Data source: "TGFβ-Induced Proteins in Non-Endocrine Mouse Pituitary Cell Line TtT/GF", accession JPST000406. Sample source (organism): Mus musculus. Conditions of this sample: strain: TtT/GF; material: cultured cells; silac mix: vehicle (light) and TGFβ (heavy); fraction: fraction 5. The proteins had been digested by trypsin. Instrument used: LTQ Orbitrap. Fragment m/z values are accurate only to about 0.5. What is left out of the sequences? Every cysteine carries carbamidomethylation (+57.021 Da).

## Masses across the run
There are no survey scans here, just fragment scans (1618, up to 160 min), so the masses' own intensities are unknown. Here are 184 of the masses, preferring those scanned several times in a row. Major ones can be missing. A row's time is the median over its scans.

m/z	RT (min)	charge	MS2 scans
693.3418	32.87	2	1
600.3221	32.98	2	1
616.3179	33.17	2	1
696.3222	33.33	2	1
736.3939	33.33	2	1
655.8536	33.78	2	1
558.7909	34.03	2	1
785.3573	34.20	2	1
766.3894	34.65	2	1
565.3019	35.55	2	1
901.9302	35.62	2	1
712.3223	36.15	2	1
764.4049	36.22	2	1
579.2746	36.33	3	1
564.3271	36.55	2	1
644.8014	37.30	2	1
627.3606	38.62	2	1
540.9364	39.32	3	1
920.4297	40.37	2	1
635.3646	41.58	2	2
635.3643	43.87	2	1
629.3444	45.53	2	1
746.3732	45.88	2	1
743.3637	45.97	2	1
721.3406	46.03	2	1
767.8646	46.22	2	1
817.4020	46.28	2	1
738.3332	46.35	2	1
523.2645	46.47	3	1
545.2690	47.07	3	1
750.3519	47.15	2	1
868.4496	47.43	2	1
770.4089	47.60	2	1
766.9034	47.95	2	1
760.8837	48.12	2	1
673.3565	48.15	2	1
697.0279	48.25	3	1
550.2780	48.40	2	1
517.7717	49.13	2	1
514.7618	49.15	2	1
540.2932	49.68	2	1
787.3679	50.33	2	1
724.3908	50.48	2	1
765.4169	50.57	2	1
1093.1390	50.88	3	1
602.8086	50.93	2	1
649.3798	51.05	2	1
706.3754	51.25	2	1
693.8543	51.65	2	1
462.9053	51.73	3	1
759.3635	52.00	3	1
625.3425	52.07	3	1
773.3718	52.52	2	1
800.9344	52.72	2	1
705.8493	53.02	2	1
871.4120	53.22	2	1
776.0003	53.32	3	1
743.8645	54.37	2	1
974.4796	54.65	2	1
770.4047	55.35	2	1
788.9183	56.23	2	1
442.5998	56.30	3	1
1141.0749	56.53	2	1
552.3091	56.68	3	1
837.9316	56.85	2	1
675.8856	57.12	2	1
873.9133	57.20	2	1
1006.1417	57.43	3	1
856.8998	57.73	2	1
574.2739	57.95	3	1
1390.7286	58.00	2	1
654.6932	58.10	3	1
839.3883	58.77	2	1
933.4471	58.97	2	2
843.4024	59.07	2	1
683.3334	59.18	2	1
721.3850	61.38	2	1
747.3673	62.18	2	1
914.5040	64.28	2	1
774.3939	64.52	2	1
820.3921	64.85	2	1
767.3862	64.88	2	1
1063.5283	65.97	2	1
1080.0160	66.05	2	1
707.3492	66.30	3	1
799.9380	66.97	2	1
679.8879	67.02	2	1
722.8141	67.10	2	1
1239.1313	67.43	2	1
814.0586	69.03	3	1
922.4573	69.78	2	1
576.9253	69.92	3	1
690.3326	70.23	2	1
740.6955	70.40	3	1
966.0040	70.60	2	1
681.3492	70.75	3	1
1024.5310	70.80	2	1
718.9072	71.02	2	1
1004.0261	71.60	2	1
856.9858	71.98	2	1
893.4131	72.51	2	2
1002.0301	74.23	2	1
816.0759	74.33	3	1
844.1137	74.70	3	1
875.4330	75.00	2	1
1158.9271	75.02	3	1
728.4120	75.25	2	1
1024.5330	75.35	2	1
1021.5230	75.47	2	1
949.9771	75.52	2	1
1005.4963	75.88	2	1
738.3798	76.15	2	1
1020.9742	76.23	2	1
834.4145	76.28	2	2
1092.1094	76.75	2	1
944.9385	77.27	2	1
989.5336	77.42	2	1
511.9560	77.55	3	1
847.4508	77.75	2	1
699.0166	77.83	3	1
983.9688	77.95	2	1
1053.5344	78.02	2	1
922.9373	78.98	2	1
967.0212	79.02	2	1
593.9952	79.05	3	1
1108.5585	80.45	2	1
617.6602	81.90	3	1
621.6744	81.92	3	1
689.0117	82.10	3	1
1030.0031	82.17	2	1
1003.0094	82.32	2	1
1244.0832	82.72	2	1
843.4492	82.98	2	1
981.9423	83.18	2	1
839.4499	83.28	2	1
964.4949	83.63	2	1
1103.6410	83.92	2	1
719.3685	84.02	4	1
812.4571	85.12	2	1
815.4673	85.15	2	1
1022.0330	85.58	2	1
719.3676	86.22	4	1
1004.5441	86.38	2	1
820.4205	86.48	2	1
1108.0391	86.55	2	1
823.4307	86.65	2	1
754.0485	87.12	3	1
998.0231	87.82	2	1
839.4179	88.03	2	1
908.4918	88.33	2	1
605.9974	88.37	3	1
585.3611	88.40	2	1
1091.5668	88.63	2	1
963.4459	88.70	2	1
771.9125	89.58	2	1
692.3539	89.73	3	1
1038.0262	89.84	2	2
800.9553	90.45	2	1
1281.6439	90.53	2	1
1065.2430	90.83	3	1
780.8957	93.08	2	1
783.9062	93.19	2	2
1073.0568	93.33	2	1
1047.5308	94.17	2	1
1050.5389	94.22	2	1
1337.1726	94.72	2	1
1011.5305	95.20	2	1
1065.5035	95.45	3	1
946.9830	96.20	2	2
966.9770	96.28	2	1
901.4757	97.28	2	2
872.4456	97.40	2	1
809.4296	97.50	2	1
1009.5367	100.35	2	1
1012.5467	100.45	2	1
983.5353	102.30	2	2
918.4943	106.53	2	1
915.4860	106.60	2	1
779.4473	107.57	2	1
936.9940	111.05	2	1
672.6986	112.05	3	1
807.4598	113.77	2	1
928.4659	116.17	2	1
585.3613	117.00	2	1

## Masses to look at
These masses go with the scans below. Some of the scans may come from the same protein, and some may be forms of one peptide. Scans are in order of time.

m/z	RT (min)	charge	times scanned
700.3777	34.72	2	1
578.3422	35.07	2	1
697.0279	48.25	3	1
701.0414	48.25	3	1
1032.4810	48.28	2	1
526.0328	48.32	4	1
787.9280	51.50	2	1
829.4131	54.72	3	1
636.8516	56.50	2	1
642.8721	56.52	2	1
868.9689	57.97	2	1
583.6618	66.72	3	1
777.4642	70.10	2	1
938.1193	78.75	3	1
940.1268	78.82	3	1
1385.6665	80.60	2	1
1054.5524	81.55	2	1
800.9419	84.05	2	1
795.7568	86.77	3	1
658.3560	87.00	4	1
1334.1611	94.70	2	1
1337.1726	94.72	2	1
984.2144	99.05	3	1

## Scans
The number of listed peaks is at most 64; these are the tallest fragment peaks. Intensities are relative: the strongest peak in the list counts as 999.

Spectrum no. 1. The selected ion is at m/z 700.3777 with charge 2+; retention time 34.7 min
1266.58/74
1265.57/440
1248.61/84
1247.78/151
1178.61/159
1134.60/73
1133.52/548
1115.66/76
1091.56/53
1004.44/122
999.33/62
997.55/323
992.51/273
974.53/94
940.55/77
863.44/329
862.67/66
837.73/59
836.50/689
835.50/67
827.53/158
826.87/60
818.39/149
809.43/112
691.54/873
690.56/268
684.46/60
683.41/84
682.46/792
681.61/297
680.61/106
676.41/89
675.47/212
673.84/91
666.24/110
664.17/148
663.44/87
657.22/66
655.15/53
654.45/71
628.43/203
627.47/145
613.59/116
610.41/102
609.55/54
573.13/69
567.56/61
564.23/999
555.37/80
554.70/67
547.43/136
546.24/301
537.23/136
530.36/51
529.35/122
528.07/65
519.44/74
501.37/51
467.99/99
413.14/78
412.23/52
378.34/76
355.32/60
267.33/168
Proposed peptide: K[+6.0201]SSVEGLEPAENK[+6.0201], probability 99%
Protein: Signal recognition particle 14 kDa protein (Srp14, P16254)
Peak labels:
y2	267.33
b5	537.23
y10++ or y5-H2O	546.24
y5	564.23
precursor-H2O++	691.54
b8-H2O	818.39
b8	836.50
y8	863.44
y9-H2O	974.53
y9	992.51
b10	1004.44
y10	1091.56
b11-H2O	1115.66
b11	1133.52
b11 13C	1134.60
y11	1178.61
y12	1265.57
y12 13C	1266.58

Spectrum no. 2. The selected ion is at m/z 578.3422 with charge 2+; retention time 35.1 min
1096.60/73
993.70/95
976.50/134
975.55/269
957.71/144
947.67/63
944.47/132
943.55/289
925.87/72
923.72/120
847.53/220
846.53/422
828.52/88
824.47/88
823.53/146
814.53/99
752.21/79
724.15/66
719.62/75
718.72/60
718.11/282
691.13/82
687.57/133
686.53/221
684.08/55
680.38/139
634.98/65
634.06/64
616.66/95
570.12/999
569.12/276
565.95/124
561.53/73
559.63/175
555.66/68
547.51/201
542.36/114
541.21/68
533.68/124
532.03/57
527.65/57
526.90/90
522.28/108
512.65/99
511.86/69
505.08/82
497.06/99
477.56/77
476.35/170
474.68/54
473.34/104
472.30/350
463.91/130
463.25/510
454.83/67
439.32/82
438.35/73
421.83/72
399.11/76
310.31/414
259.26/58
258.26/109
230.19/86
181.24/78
Proposed peptide: LVEQLK[+6.0201]EER[+6.0201], probability 99%
Protein: Luc7-like protein 3 (Luc7l3, Q5SUF2)
Peak labels:
y1	181.24
y2	310.31
y3	439.32
y7-H2O++	463.25
y7++	472.30
y5	686.53
y6	814.53
b7-H2O	828.52
b7	846.53
b7 13C	847.53
y7	943.55
y7 13C	944.47
a8	947.67
b8	975.55
b8 13C	976.50

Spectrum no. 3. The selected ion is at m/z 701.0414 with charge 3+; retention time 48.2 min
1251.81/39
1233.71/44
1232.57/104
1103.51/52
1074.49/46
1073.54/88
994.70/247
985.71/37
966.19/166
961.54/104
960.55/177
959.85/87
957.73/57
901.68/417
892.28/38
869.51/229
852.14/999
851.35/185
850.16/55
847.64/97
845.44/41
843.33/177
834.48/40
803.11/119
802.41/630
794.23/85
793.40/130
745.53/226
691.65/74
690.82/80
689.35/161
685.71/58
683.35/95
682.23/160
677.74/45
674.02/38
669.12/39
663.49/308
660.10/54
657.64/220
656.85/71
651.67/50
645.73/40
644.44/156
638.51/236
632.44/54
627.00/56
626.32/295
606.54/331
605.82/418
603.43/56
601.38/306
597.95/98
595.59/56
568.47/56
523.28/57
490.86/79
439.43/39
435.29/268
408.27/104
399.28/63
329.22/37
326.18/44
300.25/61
Proposed peptide: LGEVVNTHGPVEPDK[+6.0201]DNIR[+6.0201], probability 99%
Protein: Glycylpeptide N-tetradecanoyltransferase 1 (Nmt1, O70310)
Peak labels:
b3	300.25
y5++	329.22
b4	399.28
y3	408.27
y7++	435.29
y4	523.28
y10++	597.95
y16+++	601.38
y11++	626.32
y17+++	644.44
y5 or y18-H2O+++	657.64
y18+++	663.49
y13++	745.53
y14-H2O++	793.40
y14++	802.41
b16++	847.64
y15++	852.14
y7	869.51
y16++	901.68
y17++	966.19
y18++	994.70
b11	1103.51
b12	1232.57
y11	1251.81

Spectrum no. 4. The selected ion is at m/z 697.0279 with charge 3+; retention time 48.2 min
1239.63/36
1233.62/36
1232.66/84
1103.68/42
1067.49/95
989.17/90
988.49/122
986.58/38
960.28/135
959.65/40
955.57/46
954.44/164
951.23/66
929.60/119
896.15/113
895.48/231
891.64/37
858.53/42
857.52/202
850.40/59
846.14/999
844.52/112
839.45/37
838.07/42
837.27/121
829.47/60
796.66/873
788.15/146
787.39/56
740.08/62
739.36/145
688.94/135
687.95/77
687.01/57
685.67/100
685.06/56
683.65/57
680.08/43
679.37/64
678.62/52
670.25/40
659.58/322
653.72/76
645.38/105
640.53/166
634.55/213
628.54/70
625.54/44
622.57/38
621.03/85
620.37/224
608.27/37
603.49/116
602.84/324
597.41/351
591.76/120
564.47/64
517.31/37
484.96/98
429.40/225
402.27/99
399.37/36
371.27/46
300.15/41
Against scan 3, the neutral mass is about 12.04 Da lighter. Shared peaks include scan 3's b3, b4, b11 and b12. Shifted by that mass, divided by the ion's charge: scan 3's y7 to 857.52, y7++ to 429.40, y10++ to 591.76, y11 to 1239.63, y11++ to 620.37.
Proposed peptide: LGEVVNTHGPVEPDKDNIR, probability 99%
Protein: Glycylpeptide N-tetradecanoyltransferase 1 (Nmt1, O70310)
Peak labels:
b3	300.15
a4	371.27
b4	399.37
y3	402.27
y7++	429.40
y4	517.31
y10++	591.76
y16+++	597.41
y11++	620.37
y17+++	640.53
y5	645.38
y18+++	659.58
y12++	688.94
y13++	739.36
y14++	796.66
y7-H2O	839.45
b16++	844.52
y15++	846.14
b8	850.40
y7	857.52
y7 13C	858.53
y16++	895.48
y17++	960.28
y18++	988.49
b11	1103.68
b12	1232.66
b12 13C	1233.62
y11	1239.63

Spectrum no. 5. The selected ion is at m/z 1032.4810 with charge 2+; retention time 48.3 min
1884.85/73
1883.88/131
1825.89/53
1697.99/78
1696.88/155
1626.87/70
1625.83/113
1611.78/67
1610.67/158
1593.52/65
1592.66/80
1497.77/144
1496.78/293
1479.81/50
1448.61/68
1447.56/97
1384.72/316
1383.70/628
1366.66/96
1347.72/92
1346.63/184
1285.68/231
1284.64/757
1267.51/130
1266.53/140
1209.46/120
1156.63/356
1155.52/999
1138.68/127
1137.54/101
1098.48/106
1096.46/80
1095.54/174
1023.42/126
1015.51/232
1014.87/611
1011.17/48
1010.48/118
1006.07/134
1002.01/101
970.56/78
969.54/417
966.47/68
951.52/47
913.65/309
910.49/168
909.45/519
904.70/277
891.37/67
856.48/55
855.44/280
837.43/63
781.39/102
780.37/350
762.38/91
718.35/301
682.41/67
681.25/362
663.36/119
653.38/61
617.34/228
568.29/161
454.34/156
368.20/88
Proposed peptide: THEAEIVEGENHTYCIR[+6.0201], probability 99%
Protein: Filamin-A (Flna, Q8BTM8)
Peak labels:
b3	368.20
y3	454.34
b5	568.29
y4	617.34
a6	653.38
b6-H2O	663.36
b6	681.25
b6 13C	682.41
y5	718.35
b7-H2O	762.38
b7	780.37
b7 13C	781.39
y6-H2O	837.43
y6	855.44
y6 13C	856.48
b8-H2O	891.37
y15-H2O++	904.70
b8	909.45
b8 13C	910.49
y15++	913.65
y7-H2O	951.52
b9	966.47
y7	969.54
y7 13C	970.56
precursor-H2O++	1023.42
b10	1095.54
b10 13C	1096.46
y8	1098.48
y9-H2O	1137.54
y9	1155.52
y9 13C	1156.63
b11	1209.46
y10-H2O	1266.53
y10-H2O 13C	1267.51
y10	1284.64
y10 13C	1285.68
b12	1346.63
b12 13C	1347.72
y11-NH3	1366.66
y11	1383.70
y11 13C	1384.72
b13	1447.56
b13 13C	1448.61
y12-NH3	1479.81
y12	1496.78
y12 13C	1497.77
b14-H2O	1592.66
b14-H2O 13C	1593.52
b14	1610.67
b14 13C	1611.78
y13	1625.83
y13 13C	1626.87
y14	1696.88
y14 13C	1697.99
y15	1825.89
b16	1883.88
b16 13C	1884.85

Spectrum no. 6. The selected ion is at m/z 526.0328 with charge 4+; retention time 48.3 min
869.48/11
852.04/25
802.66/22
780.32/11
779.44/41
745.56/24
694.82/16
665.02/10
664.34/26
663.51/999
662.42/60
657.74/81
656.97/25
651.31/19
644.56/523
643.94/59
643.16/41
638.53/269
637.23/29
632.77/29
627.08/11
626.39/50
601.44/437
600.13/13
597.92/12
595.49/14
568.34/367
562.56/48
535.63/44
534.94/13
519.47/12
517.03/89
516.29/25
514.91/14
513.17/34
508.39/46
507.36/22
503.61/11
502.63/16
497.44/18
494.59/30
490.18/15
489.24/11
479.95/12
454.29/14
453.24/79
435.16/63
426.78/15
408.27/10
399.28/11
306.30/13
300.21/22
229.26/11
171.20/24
The same neutral mass as scan 3, at another charge and at about the same time. Recurring here: scan 3's b3, y11++, y13++, y14++, y15++, y16+++, y17+++ and y18+++.
Proposed peptide: LGEVVNTHGPVEPDK[+6.0201]DNIR[+6.0201], probability 99%
Protein: Glycylpeptide N-tetradecanoyltransferase 1 (Nmt1, O70310)
Peak labels:
b2	171.20
b3	300.21
y15+++	568.34
y16+++	601.44
y11++	626.39
y17-H2O+++	638.53
y17+++	644.56
y18+++	663.51
y13++	745.56
y14++	802.66
y15++	852.04

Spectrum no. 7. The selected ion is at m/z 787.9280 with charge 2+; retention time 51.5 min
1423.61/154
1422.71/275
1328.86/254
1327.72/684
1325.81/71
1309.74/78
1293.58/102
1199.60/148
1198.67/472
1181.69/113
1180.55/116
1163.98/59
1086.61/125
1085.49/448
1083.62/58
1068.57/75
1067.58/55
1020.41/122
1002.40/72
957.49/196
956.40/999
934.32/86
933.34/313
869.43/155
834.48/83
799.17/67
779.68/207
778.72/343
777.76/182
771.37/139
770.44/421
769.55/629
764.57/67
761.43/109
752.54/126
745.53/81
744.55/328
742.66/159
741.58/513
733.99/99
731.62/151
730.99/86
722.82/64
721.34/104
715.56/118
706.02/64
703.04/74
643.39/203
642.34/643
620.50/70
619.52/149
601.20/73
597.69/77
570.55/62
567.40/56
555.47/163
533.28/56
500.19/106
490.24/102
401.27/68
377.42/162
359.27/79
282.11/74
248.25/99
Proposed peptide: LK[+6.0201]ELESQVSCLEK[+6.0201], probability 99%
Protein: Ribosome-binding protein 1 (Rrbp1, Q99PL5)
Peak labels:
b2	248.25
y2	282.11
b3-H2O	359.27
b3	377.42
b4	490.24
y4	555.47
b5-H2O	601.20
b5	619.52
b5 13C	620.50
y5	642.34
y5 13C	643.39
y12++	731.62
y6	741.58
y6 13C	742.66
precursor-H2O++	778.72
b7	834.48
y7	869.43
b8	933.34
b8 13C	934.32
y8	956.40
y8 13C	957.49
b9-H2O	1002.40
b9	1020.41
y9-H2O	1067.58
y9-NH3	1068.57
y9	1085.49
y9 13C	1086.61
b10	1180.55
y10	1198.67
y10 13C	1199.60
b11	1293.58
y11-H2O	1309.74
y11	1327.72
y11 13C	1328.86
b12	1422.71
b12 13C	1423.61

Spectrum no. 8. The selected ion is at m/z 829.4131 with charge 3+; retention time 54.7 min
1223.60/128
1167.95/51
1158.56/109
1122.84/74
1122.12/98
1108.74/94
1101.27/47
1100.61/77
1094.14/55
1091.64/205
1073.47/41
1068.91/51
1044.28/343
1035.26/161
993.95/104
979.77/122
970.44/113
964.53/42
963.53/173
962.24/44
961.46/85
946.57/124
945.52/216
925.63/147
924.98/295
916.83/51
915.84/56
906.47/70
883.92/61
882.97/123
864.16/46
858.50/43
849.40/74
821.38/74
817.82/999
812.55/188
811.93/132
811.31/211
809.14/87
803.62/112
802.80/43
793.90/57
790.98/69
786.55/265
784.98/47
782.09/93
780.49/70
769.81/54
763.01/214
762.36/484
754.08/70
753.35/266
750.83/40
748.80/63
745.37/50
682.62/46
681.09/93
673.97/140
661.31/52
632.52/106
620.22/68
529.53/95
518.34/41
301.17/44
Proposed peptide: ENGVTHPIDYHTTDYVDEIK[+6.0201]K[+6.0201], probability 99%
Protein: Synaptic vesicle membrane protein VAT-1 homolog (Vat1, Q62465)
Peak labels:
b3	301.17
y4	529.53
b6-H2O	620.22
b11++	632.52
b12-H2O++	673.97
y11++	681.09
y12-H2O++	753.35
y12++	762.36
b14-H2O++	782.09
y20+++	786.55
b14++	790.98
y7	906.47
y15++	924.98
b9-H2O	945.52
b9-H2O 13C	946.57
b9	963.53
b9 13C	964.53
b17-H2O++	970.44
b17++	979.77
y16++	993.95
y17++ or b18++	1044.28
b19-H2O++	1091.64
b19++	1100.61
y19++	1122.12
b20-H2O++	1158.56
y10	1223.60

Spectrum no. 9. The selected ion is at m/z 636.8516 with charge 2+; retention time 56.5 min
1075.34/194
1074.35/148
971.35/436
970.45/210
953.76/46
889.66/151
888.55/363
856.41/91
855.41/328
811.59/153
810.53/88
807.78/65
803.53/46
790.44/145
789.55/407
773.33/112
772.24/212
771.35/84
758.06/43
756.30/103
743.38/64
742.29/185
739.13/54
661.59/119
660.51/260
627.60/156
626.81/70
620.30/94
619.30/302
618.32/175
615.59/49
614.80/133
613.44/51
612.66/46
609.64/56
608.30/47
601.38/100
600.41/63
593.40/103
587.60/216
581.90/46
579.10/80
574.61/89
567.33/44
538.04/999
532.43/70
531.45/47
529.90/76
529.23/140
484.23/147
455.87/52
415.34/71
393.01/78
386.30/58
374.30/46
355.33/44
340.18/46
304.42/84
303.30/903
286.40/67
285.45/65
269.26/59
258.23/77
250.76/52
Proposed peptide: VVWVEEIDKR, probability 60%; VVWVEELDKR, probability 35%
Leucine and isoleucine cannot be told apart here.
Protein: ATP-dependent RNA helicase DDX3X (Ddx3x, Q62167) (or a close relative)
Peak labels for the leading candidate:
y2	303.30
b4	484.23
y4	531.45
y8++	538.04
y9++	587.60
b5	613.44
y5	660.51
y5 13C	661.59
b6	742.29
b6 13C	743.38
y6-H2O	771.35
y6	789.55
y6 13C	790.44
b7	855.41
b7 13C	856.41
y7	888.55
y7 13C	889.66
b8	970.45
y8	1074.35

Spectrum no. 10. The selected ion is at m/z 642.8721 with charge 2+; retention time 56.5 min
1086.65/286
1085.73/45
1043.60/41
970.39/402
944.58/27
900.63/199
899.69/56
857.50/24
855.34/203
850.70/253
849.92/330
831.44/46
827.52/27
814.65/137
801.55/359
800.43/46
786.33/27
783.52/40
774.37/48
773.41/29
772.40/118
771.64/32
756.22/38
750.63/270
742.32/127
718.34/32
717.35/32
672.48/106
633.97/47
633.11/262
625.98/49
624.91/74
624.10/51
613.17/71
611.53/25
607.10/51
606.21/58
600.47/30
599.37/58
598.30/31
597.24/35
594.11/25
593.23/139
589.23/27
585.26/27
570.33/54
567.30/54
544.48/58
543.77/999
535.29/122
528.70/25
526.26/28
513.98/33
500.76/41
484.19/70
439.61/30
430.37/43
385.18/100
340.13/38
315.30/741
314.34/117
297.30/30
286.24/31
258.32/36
Proposed peptide: VVWVEEIDK[+6.0201]R[+6.0201], probability 50%; VVWVEELDK[+6.0201]R[+6.0201], probability 50%
Leucine and isoleucine cannot be told apart here.
Protein: ATP-dependent RNA helicase DDX3X (Ddx3x, Q62167) (or a close relative)
Peak labels for the leading candidate:
y2-H2O	297.30
y2	315.30
b3	385.18
y3	430.37
b4	484.19
y4-NH3	526.26
y8++	543.77
y9++	593.23
y5	672.48
b6	742.32
y6-H2O	783.52
y6	801.55
a7	827.52
b7	855.34
y7	900.63
b8	970.39
y8	1086.65

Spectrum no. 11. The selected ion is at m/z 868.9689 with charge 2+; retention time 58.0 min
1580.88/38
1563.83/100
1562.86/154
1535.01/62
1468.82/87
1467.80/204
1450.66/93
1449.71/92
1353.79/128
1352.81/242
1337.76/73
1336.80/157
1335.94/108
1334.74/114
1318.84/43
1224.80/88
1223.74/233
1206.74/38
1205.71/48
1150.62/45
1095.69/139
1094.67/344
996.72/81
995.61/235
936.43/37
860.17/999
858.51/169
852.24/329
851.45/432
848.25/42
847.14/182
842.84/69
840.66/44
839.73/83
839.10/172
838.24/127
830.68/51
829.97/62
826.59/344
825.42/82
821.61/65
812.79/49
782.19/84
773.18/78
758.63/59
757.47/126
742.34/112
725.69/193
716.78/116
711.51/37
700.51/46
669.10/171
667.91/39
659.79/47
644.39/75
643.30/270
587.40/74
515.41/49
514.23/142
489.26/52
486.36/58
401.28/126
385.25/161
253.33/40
Proposed peptide: LRDEEVHTGLGELLR, probability 99%
Protein: Serpin H1 (Serpinh1, P19324)
Peak labels:
b2-NH3	253.33
b3	385.25
y3	401.28
a4	486.36
b4	514.23
b4 13C	515.41
y5	587.40
b5	643.30
b5 13C	644.39
y12-H2O++	667.91
b12++	669.10
y6	700.51
b13++ or y13-H2O++	725.69
b6	742.34
y7	757.47
y7 13C	758.63
b14++	782.19
a7	851.45
y8	858.51
precursor-H2O++	860.17
y9	995.61
y9 13C	996.72
y10	1094.67
y10 13C	1095.69
b10	1150.62
y11-H2O	1205.71
y11	1223.74
y11 13C	1224.80
y12-H2O	1334.74
b12	1336.80
b12 13C	1337.76
y12	1352.81
y12 13C	1353.79
b13	1449.71
y13-NH3	1450.66
y13	1467.80
y13 13C	1468.82
b14	1562.86
b14 13C	1563.83

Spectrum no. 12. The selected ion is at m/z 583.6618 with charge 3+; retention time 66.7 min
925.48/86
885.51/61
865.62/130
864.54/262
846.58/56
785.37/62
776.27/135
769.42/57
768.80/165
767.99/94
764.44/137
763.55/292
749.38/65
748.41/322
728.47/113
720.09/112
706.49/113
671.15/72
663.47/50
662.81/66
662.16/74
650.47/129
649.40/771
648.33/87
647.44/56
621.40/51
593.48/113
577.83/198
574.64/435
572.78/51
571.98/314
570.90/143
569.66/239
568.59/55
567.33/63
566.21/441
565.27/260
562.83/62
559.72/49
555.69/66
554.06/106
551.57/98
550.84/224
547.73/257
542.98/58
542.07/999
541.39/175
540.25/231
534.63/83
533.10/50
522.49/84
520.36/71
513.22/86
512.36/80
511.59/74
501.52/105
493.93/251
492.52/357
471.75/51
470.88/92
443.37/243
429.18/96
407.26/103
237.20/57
Proposed peptide: LR[+6.0201]DEEVHTGLGELLR[+6.0201], probability 99%
Protein: Serpin H1 (Serpinh1, P19324)
Peak labels:
y3	407.26
b7++	443.37
b8++	493.93
y9++	501.52
b4	520.36
b9++	522.49
y10-H2O++	542.07
y10++	550.84
precursor-H2O+++	577.83
y5	593.48
a5	621.40
b5	649.40
b5 13C	650.47
y6	706.49
b13++ or y13-H2O++	728.47
b6	748.41
b6 13C	749.38
y7	763.55
y7 13C	764.44
y8-H2O	846.58
y8	864.54
y8 13C	865.62
b7	885.51

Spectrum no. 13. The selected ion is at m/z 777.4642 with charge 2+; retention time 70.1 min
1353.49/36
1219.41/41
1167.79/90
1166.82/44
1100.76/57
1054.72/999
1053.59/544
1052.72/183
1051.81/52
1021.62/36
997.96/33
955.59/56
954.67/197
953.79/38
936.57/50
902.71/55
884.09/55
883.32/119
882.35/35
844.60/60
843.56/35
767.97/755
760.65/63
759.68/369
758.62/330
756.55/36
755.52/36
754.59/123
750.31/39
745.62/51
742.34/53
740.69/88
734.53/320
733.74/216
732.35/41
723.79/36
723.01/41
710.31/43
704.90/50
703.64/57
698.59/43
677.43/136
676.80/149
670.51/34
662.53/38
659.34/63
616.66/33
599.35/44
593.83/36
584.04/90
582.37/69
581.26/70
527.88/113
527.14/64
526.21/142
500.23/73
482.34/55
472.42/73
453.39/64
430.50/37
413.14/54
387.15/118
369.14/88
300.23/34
Proposed peptide: SLGEIPIVESEIK[+6.0201]K[+6.0201], probability 99%
Protein: Coatomer subunit beta (Copb1, Q9JIF7)
Peak labels:
b4-H2O	369.14
b4	387.15
a5	472.42
b5-H2O	482.34
b5	500.23
y9++	527.88
y5-NH3	599.35
y12++	677.43
b7	710.31
y6	745.62
precursor-H2O++	767.97
y7	844.60
y9	1054.72
y10	1167.79

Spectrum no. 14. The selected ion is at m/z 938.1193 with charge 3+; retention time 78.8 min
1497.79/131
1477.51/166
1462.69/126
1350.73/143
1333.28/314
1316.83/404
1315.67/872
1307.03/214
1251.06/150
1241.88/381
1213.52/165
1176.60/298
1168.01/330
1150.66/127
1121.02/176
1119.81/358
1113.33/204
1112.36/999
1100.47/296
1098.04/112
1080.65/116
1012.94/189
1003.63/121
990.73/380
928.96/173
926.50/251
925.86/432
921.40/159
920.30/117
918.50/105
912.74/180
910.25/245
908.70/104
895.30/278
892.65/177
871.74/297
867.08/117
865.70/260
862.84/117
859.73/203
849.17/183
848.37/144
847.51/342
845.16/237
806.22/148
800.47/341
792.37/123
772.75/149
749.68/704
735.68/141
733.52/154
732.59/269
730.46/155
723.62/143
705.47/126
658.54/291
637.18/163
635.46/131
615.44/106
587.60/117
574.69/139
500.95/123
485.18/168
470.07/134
Proposed peptide: SIMEECGGVHIHFPVEGSGSDTVVIR, probability 99%
Protein: Vigilin (Hdlbp, Q8VDJ3)
Peak labels:
y5	587.60
y13++	658.54
b13++	749.68
y15++	800.47
b15++	847.51
y24+++	871.74
y17++	925.86
y10	990.73
y19++ or b19-H2O++	1003.63
b19++	1012.94
b10	1100.47
y21++	1112.36
y11	1119.81
y22++	1176.60
b11 or b23++	1213.52
y24++	1307.03
y13	1315.67
y13 13C	1316.83
b12	1350.73
y14	1462.69
b13	1497.79

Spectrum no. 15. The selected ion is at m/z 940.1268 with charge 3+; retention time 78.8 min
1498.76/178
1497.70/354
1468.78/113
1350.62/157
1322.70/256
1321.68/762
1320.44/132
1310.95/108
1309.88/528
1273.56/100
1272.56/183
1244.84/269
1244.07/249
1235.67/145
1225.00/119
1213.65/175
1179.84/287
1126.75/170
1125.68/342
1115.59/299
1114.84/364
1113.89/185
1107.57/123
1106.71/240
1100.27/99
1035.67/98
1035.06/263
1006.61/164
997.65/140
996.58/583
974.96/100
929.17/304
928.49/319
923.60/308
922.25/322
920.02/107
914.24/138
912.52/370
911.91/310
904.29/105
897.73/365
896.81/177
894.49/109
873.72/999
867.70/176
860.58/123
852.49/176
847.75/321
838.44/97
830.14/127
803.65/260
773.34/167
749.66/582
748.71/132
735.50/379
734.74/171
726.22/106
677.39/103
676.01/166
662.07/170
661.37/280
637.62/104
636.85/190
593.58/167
Relative to scan 14, the neutral mass is about 6.02 Da heavier. Recurring here: scan 14's b12, b13, b13++ and b15++. Shifted by that mass, divided by the ion's charge: scan 14's y5 to 593.58, y10 to 996.58, y11 to 1125.68, y13 to 1321.68, y13++ to 661.37.
Proposed peptide: SIMEECGGVHIHFPVEGSGSDTVVIR[+6.0201], probability 99%
Protein: Vigilin (Hdlbp, Q8VDJ3)
Peak labels:
y5	593.58
y13++	661.37
b12++	676.01
b13++	749.66
y15++	803.65
b15-H2O++	838.44
b15++	847.75
y8	852.49
y24+++	873.72
b16++	911.91
y17++	928.49
y10	996.58
y10 13C	997.65
y19++	1006.61
y20++	1035.06
b21++	1113.89
y21++	1114.84
y11	1125.68
y11 13C	1126.75
y22++	1179.84
b11 or b23++	1213.65
y23++	1244.07
y24++	1309.88
y13	1321.68
y13 13C	1322.70
b12	1350.62
y14	1468.78
b13	1497.70
b13 13C	1498.76

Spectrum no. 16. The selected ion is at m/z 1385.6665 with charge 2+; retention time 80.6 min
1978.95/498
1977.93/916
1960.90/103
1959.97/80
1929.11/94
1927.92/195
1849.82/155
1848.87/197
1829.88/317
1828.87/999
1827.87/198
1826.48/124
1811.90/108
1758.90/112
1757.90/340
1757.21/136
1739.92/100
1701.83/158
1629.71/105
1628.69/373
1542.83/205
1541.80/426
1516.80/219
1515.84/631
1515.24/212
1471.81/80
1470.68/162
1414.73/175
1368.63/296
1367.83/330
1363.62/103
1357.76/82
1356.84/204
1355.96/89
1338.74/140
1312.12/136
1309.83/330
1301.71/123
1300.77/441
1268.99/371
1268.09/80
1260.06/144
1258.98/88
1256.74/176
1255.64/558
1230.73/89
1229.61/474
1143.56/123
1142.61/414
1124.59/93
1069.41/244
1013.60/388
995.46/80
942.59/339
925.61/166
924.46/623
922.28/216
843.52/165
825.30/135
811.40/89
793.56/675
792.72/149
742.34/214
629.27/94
Proposed peptide: AYHEQLTVAEITNACFEPANQMVK[+6.0201], probability 99%
Protein: Tubulin alpha-1C chain (Tuba1c, P68373)
Peak labels:
b5	629.27
b6	742.34
y7	793.56
b7-H2O	825.30
b7	843.52
y8	922.28
b8-H2O	924.46
b8	942.59
b9-H2O	995.46
b9	1013.60
y9	1069.41
b10-H2O	1124.59
b10	1142.61
b10 13C	1143.56
y10	1229.61
y10 13C	1230.73
b11	1255.64
b11 13C	1256.74
y22++	1268.99
y11	1300.77
y11 13C	1301.71
b23++	1309.83
b12-H2O	1338.74
b12	1356.84
b12 13C	1357.76
y12	1414.73
b13	1470.68
b13 13C	1471.81
y13	1515.84
y13 13C	1516.80
b14	1541.80
b14 13C	1542.83
y14	1628.69
y14 13C	1629.71
b15	1701.83
y15-H2O	1739.92
y15	1757.90
y15 13C	1758.90
y16-NH3	1811.90
y16	1828.87
y16 13C	1829.88
b16	1848.87
b16 13C	1849.82
y17	1927.92
y17 13C	1929.11
b17-H2O	1959.97
b17	1977.93
b17 13C	1978.95

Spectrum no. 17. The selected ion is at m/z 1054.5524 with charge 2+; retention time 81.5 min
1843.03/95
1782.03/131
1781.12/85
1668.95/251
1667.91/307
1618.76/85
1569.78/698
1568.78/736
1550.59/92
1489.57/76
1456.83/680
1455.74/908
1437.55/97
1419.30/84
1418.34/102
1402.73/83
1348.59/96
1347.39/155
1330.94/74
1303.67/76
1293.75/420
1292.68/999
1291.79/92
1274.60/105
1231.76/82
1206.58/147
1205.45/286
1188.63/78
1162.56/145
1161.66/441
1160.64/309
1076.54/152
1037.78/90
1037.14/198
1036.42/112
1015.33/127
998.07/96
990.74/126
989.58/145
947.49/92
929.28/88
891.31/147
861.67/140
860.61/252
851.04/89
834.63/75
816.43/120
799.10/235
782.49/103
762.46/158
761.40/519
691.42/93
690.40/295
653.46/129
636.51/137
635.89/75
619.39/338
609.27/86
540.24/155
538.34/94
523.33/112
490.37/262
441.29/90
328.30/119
Proposed peptide: NNVLVLYSESEVAAESHLK[+6.0201], probability 99%
Protein: Protein disulfide-isomerase A5 (Pdia5, Q921X9)
Peak labels:
b3	328.30
b4	441.29
y4	490.37
b5-NH3	523.33
b5	540.24
y5	619.39
b6-NH3	636.51
b6	653.46
y6	690.40
y6 13C	691.42
y7	761.40
y7 13C	762.46
b7	816.43
y15++	834.63
y8	860.61
y8 13C	861.67
y16++	891.31
y9	989.58
y10	1076.54
y11-NH3	1188.63
y12-H2O	1274.60
y12	1292.68
y12 13C	1293.75
y13	1455.74
y13 13C	1456.83
y14	1568.78
y14 13C	1569.78
b15	1618.76
y15	1667.91
y15 13C	1668.95
b17	1843.03

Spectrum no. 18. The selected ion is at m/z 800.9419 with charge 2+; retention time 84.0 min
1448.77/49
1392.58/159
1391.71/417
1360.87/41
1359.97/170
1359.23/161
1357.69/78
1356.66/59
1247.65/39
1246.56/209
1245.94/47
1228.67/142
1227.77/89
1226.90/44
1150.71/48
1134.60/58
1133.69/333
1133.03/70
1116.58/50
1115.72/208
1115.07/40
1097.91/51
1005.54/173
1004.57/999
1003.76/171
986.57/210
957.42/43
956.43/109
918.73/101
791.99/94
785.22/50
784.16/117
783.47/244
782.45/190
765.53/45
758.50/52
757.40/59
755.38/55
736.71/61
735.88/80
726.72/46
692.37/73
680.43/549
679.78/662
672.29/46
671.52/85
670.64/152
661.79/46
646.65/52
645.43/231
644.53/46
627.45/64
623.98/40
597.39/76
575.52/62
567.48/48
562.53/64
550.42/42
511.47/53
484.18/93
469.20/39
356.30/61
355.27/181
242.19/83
Proposed peptide: LQLLEPFDK[+6.0201]WDGK[+6.0201], probability 99%
Protein: Aconitate hydratase, mitochondrial (Aco2, Q99KI0)
Peak labels:
b2	242.19
b3	355.27
b3 13C	356.30
y4	511.47
y9++	567.48
b5	597.39
y10++	623.98
y5-H2O	627.45
y5	645.43
y11++	680.43
precursor-H2O++	791.99
b8	956.43
b8 13C	957.42
y8-H2O	986.57
y8	1004.57
y8 13C	1005.54
y9-H2O	1115.72
y9	1133.69
y9 13C	1134.60
y10-H2O	1228.67
y10	1246.56
y10 13C	1247.65
y11	1359.97
y11 13C	1360.87
b11	1391.71
b11 13C	1392.58
b12	1448.77

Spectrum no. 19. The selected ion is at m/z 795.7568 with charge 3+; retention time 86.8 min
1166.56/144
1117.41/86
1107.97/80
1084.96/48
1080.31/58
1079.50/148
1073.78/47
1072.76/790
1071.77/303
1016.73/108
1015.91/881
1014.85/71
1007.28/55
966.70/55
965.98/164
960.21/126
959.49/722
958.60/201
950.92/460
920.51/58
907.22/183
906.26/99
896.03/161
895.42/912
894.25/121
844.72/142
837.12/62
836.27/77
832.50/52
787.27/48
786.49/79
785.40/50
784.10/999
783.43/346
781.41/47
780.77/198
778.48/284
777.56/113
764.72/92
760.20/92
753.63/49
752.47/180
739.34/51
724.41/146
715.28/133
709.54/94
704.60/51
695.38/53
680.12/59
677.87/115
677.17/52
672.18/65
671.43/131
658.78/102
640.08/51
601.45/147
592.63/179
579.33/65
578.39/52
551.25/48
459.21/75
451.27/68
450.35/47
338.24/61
Proposed peptide: QLLLQTQLMDQLQHEEVQGK[+6.0201], probability 99%
Protein: Golgin subfamily A member 2 (Golga2, Q921M4)
Peak labels:
b4-H2O	450.35
b4-NH3	451.27
b5-H2O	578.39
b5-NH3	579.33
y10++	601.45
y11++	658.78
y17+++	677.87
y6	695.38
y12++	724.41
b13++	777.56
y13++	780.77
y7	832.50
y14++	844.72
y15++	895.42
b8-H2O	920.51
y16++	959.49
b16-H2O++	965.98
y17++	1015.91
y18++	1072.76
b18-H2O++	1079.50
b19++	1117.41
b10-H2O	1166.56

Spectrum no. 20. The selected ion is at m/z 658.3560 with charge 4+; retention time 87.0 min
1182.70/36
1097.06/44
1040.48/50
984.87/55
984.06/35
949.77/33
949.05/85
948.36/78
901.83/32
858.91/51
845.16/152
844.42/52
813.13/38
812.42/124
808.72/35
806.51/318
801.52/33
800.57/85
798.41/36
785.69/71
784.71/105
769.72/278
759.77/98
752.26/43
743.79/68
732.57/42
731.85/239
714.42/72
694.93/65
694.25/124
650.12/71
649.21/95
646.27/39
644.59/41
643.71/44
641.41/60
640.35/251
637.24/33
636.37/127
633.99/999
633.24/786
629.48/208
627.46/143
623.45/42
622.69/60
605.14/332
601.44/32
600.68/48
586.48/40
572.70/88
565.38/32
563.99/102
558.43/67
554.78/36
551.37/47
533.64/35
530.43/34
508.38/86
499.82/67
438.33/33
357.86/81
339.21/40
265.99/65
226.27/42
Proposed peptide: VPQLLIAPFK[+6.0201]EEDEWDSPHIVR[+6.0201], probability 99%
Protein: Prolyl 4-hydroxylase subunit alpha-2 (P4ha2, Q60716)
Peak labels:
y6++	357.86
b4	438.33
y8++	508.38
y4	530.43
b5	551.37
y9++	572.70
y5	627.46
a6	636.37
y17+++	694.25
y11++	694.93
y6	714.42
y18+++	731.85
y12++	759.77
y19+++	769.72
b20+++	784.71
b14++	808.72
y7-NH3 or y20+++	812.42
y16++	984.06
y17++	1040.48
y18++	1097.06

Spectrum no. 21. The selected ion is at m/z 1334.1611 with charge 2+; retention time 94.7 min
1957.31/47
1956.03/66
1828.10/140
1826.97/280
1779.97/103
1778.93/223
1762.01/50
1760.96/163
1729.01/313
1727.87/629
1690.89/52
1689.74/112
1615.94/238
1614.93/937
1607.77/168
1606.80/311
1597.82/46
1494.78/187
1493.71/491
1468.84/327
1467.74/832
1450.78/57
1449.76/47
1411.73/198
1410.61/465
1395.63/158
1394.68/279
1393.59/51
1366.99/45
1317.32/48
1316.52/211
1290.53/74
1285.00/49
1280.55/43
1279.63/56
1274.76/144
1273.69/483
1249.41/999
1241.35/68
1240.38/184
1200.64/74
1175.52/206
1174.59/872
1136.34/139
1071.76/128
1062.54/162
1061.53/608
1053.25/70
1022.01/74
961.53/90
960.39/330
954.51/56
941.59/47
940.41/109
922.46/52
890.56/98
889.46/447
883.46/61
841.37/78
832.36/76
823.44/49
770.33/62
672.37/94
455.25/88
Proposed peptide: VAPEEVSEVIFGHVLTAGCGQNPTR, probability 99%
Protein: Acetyl-CoA acetyltransferase, cytosolic (Acat2, Q8CAY6)
Peak labels:
y6	672.37
b8-H2O	823.44
y7	832.36
b8	841.37
y8	889.46
y8 13C	890.56
b9-H2O	922.46
b9	940.41
b9 13C	941.59
y9	960.39
y9 13C	961.53
y19++	1022.01
y10	1061.53
y10 13C	1062.54
y20++	1071.76
y21++	1136.34
y11	1174.59
y11 13C	1175.52
b11	1200.64
y23-H2O++	1240.38
y23++	1249.41
y12	1273.69
y12 13C	1274.76
y13-NH3	1393.59
b13	1394.68
b13 13C	1395.63
y13	1410.61
y13 13C	1411.73
y14-H2O	1449.76
y14-NH3	1450.78
y14	1467.74
y14 13C	1468.84
b14	1493.71
b14 13C	1494.78
y15-NH3	1597.82
b15	1606.80
b15 13C	1607.77
y15	1614.93
y15 13C	1615.94
y16	1727.87
y16 13C	1729.01
b17-H2O	1760.96
b17-H2O 13C	1762.01
b17	1778.93
b17 13C	1779.97
y17	1826.97
y17 13C	1828.10
y18	1956.03

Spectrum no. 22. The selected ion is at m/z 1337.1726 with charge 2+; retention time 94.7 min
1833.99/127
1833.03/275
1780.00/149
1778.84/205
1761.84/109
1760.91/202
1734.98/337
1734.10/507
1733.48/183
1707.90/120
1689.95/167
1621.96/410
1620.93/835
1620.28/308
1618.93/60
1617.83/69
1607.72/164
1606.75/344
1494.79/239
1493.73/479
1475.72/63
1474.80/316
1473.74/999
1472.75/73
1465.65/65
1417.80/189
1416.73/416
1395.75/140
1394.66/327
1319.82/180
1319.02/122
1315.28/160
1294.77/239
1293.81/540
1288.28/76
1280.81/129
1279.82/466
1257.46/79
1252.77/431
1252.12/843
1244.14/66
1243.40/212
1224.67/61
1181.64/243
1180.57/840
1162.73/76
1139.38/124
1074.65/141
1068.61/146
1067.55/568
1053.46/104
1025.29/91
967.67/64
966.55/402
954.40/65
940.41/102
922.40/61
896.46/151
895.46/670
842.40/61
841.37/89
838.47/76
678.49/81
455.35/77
Relative to scan 21, this peptide measures about 6.02 Da heavier. Recurring here: scan 21's b8, b9, b13, b14, b15 and b17. Shifted by that mass: that scan's y6 to 678.49, y7 to 838.47, y8 to 895.46, y9 to 966.55, y10 to 1067.55.
Proposed peptide: VAPEEVSEVIFGHVLTAGCGQNPTR[+6.0201], probability 99%
Protein: Acetyl-CoA acetyltransferase, cytosolic (Acat2, Q8CAY6)
Peak labels:
y6	678.49
y7	838.47
b8	841.37
b8 13C	842.40
y8	895.46
y8 13C	896.46
b9-H2O	922.40
b9	940.41
y9	966.55
y9 13C	967.67
y19++	1025.29
b10	1053.46
y10	1067.55
y10 13C	1068.61
y20++	1074.65
y21++ or b22-H2O++	1139.38
y11-H2O	1162.73
y11	1180.57
y11 13C	1181.64
y23-H2O++	1243.40
y23++	1252.12
b12	1257.46
y12	1279.82
y12 13C	1280.81
b13	1394.66
b13 13C	1395.75
y13	1416.73
y13 13C	1417.80
y14	1473.74
y14 13C	1474.80
b14	1493.73
b14 13C	1494.79
b15	1606.75
b15 13C	1607.72
y15	1620.93
y15 13C	1621.96
b16-H2O	1689.95
b16	1707.90
y16	1734.10
y16 13C	1734.98
b17-H2O	1760.91
b17-H2O 13C	1761.84
b17	1778.84
b17 13C	1780.00
y17	1833.03
y17 13C	1833.99

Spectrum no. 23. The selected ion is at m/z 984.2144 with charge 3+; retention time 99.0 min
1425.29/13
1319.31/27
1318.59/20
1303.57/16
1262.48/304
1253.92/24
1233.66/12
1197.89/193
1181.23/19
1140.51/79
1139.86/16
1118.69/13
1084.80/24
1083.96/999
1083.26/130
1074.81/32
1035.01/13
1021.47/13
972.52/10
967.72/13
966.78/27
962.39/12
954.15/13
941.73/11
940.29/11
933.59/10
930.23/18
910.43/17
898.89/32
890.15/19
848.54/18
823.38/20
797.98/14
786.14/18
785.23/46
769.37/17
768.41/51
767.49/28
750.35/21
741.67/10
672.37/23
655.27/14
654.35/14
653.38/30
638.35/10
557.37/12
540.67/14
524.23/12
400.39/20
Proposed peptide: ISNIEDLPPLYTLNK[+6.0201]PLLSGISNAEAR[+6.0201], probability 99%
Protein: Double-stranded RNA-specific editase 1 (Adarb1, Q91ZS8)
Peak labels:
y6	653.38
y6 13C	654.35
b6	672.37
b7-H2O	767.49
b7-NH3	768.41
b7-NH3 13C	769.37
b7	785.23
b7 13C	786.14
b16-H2O++	898.89
y20++	1083.96
y22++	1197.89
y23++	1262.48
y24++	1318.59

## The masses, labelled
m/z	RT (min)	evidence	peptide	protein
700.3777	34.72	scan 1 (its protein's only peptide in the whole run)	K[+6.0201]SSVEGLEPAENK[+6.0201]	Srp14 (rests on one peptide)
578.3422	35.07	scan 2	LVEQLK[+6.0201]EER[+6.0201]	Luc7l3
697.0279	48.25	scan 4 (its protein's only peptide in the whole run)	LGEVVNTHGPVEPDKDNIR	Nmt1 (rests on one peptide)
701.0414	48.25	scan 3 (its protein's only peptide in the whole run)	LGEVVNTHGPVEPDK[+6.0201]DNIR[+6.0201]	Nmt1 (rests on one peptide)
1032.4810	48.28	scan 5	THEAEIVEGENHTYCIR[+6.0201]	Flna
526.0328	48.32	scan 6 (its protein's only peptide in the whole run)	LGEVVNTHGPVEPDK[+6.0201]DNIR[+6.0201]	Nmt1 (rests on one peptide)
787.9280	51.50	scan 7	LK[+6.0201]ELESQVSCLEK[+6.0201]	Rrbp1
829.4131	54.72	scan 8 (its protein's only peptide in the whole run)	ENGVTHPIDYHTTDYVDEIK[+6.0201]K[+6.0201]	Vat1 (rests on one peptide)
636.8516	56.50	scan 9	VVWVEEIDKR (I or L uncertain)	Ddx3x (or a close relative)
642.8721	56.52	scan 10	VVWVEEIDK[+6.0201]R[+6.0201] (I or L uncertain)	Ddx3x (or a close relative)
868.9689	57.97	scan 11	LRDEEVHTGLGELLR	Serpinh1
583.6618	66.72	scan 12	LR[+6.0201]DEEVHTGLGELLR[+6.0201]	Serpinh1
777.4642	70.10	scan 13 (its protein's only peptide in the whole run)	SLGEIPIVESEIK[+6.0201]K[+6.0201]	Copb1 (rests on one peptide)
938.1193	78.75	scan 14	SIMEECGGVHIHFPVEGSGSDTVVIR	Hdlbp
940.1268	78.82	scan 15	SIMEECGGVHIHFPVEGSGSDTVVIR[+6.0201]	Hdlbp
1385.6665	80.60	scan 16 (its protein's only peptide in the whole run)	AYHEQLTVAEITNACFEPANQMVK[+6.0201]	Tuba1c (rests on one peptide)
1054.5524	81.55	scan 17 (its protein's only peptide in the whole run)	NNVLVLYSESEVAAESHLK[+6.0201]	Pdia5 (rests on one peptide)
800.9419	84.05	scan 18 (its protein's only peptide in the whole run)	LQLLEPFDK[+6.0201]WDGK[+6.0201]	Aco2 (rests on one peptide)
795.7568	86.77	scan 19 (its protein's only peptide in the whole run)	QLLLQTQLMDQLQHEEVQGK[+6.0201]	Golga2 (rests on one peptide)
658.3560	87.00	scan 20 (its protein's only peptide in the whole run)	VPQLLIAPFK[+6.0201]EEDEWDSPHIVR[+6.0201]	P4ha2 (rests on one peptide)
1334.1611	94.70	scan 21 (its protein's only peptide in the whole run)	VAPEEVSEVIFGHVLTAGCGQNPTR	Acat2 (rests on one peptide)
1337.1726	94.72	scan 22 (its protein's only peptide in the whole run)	VAPEEVSEVIFGHVLTAGCGQNPTR[+6.0201]	Acat2 (rests on one peptide)
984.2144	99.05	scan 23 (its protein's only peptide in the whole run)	ISNIEDLPPLYTLNK[+6.0201]PLLSGISNAEAR[+6.0201]	Adarb1 (rests on one peptide)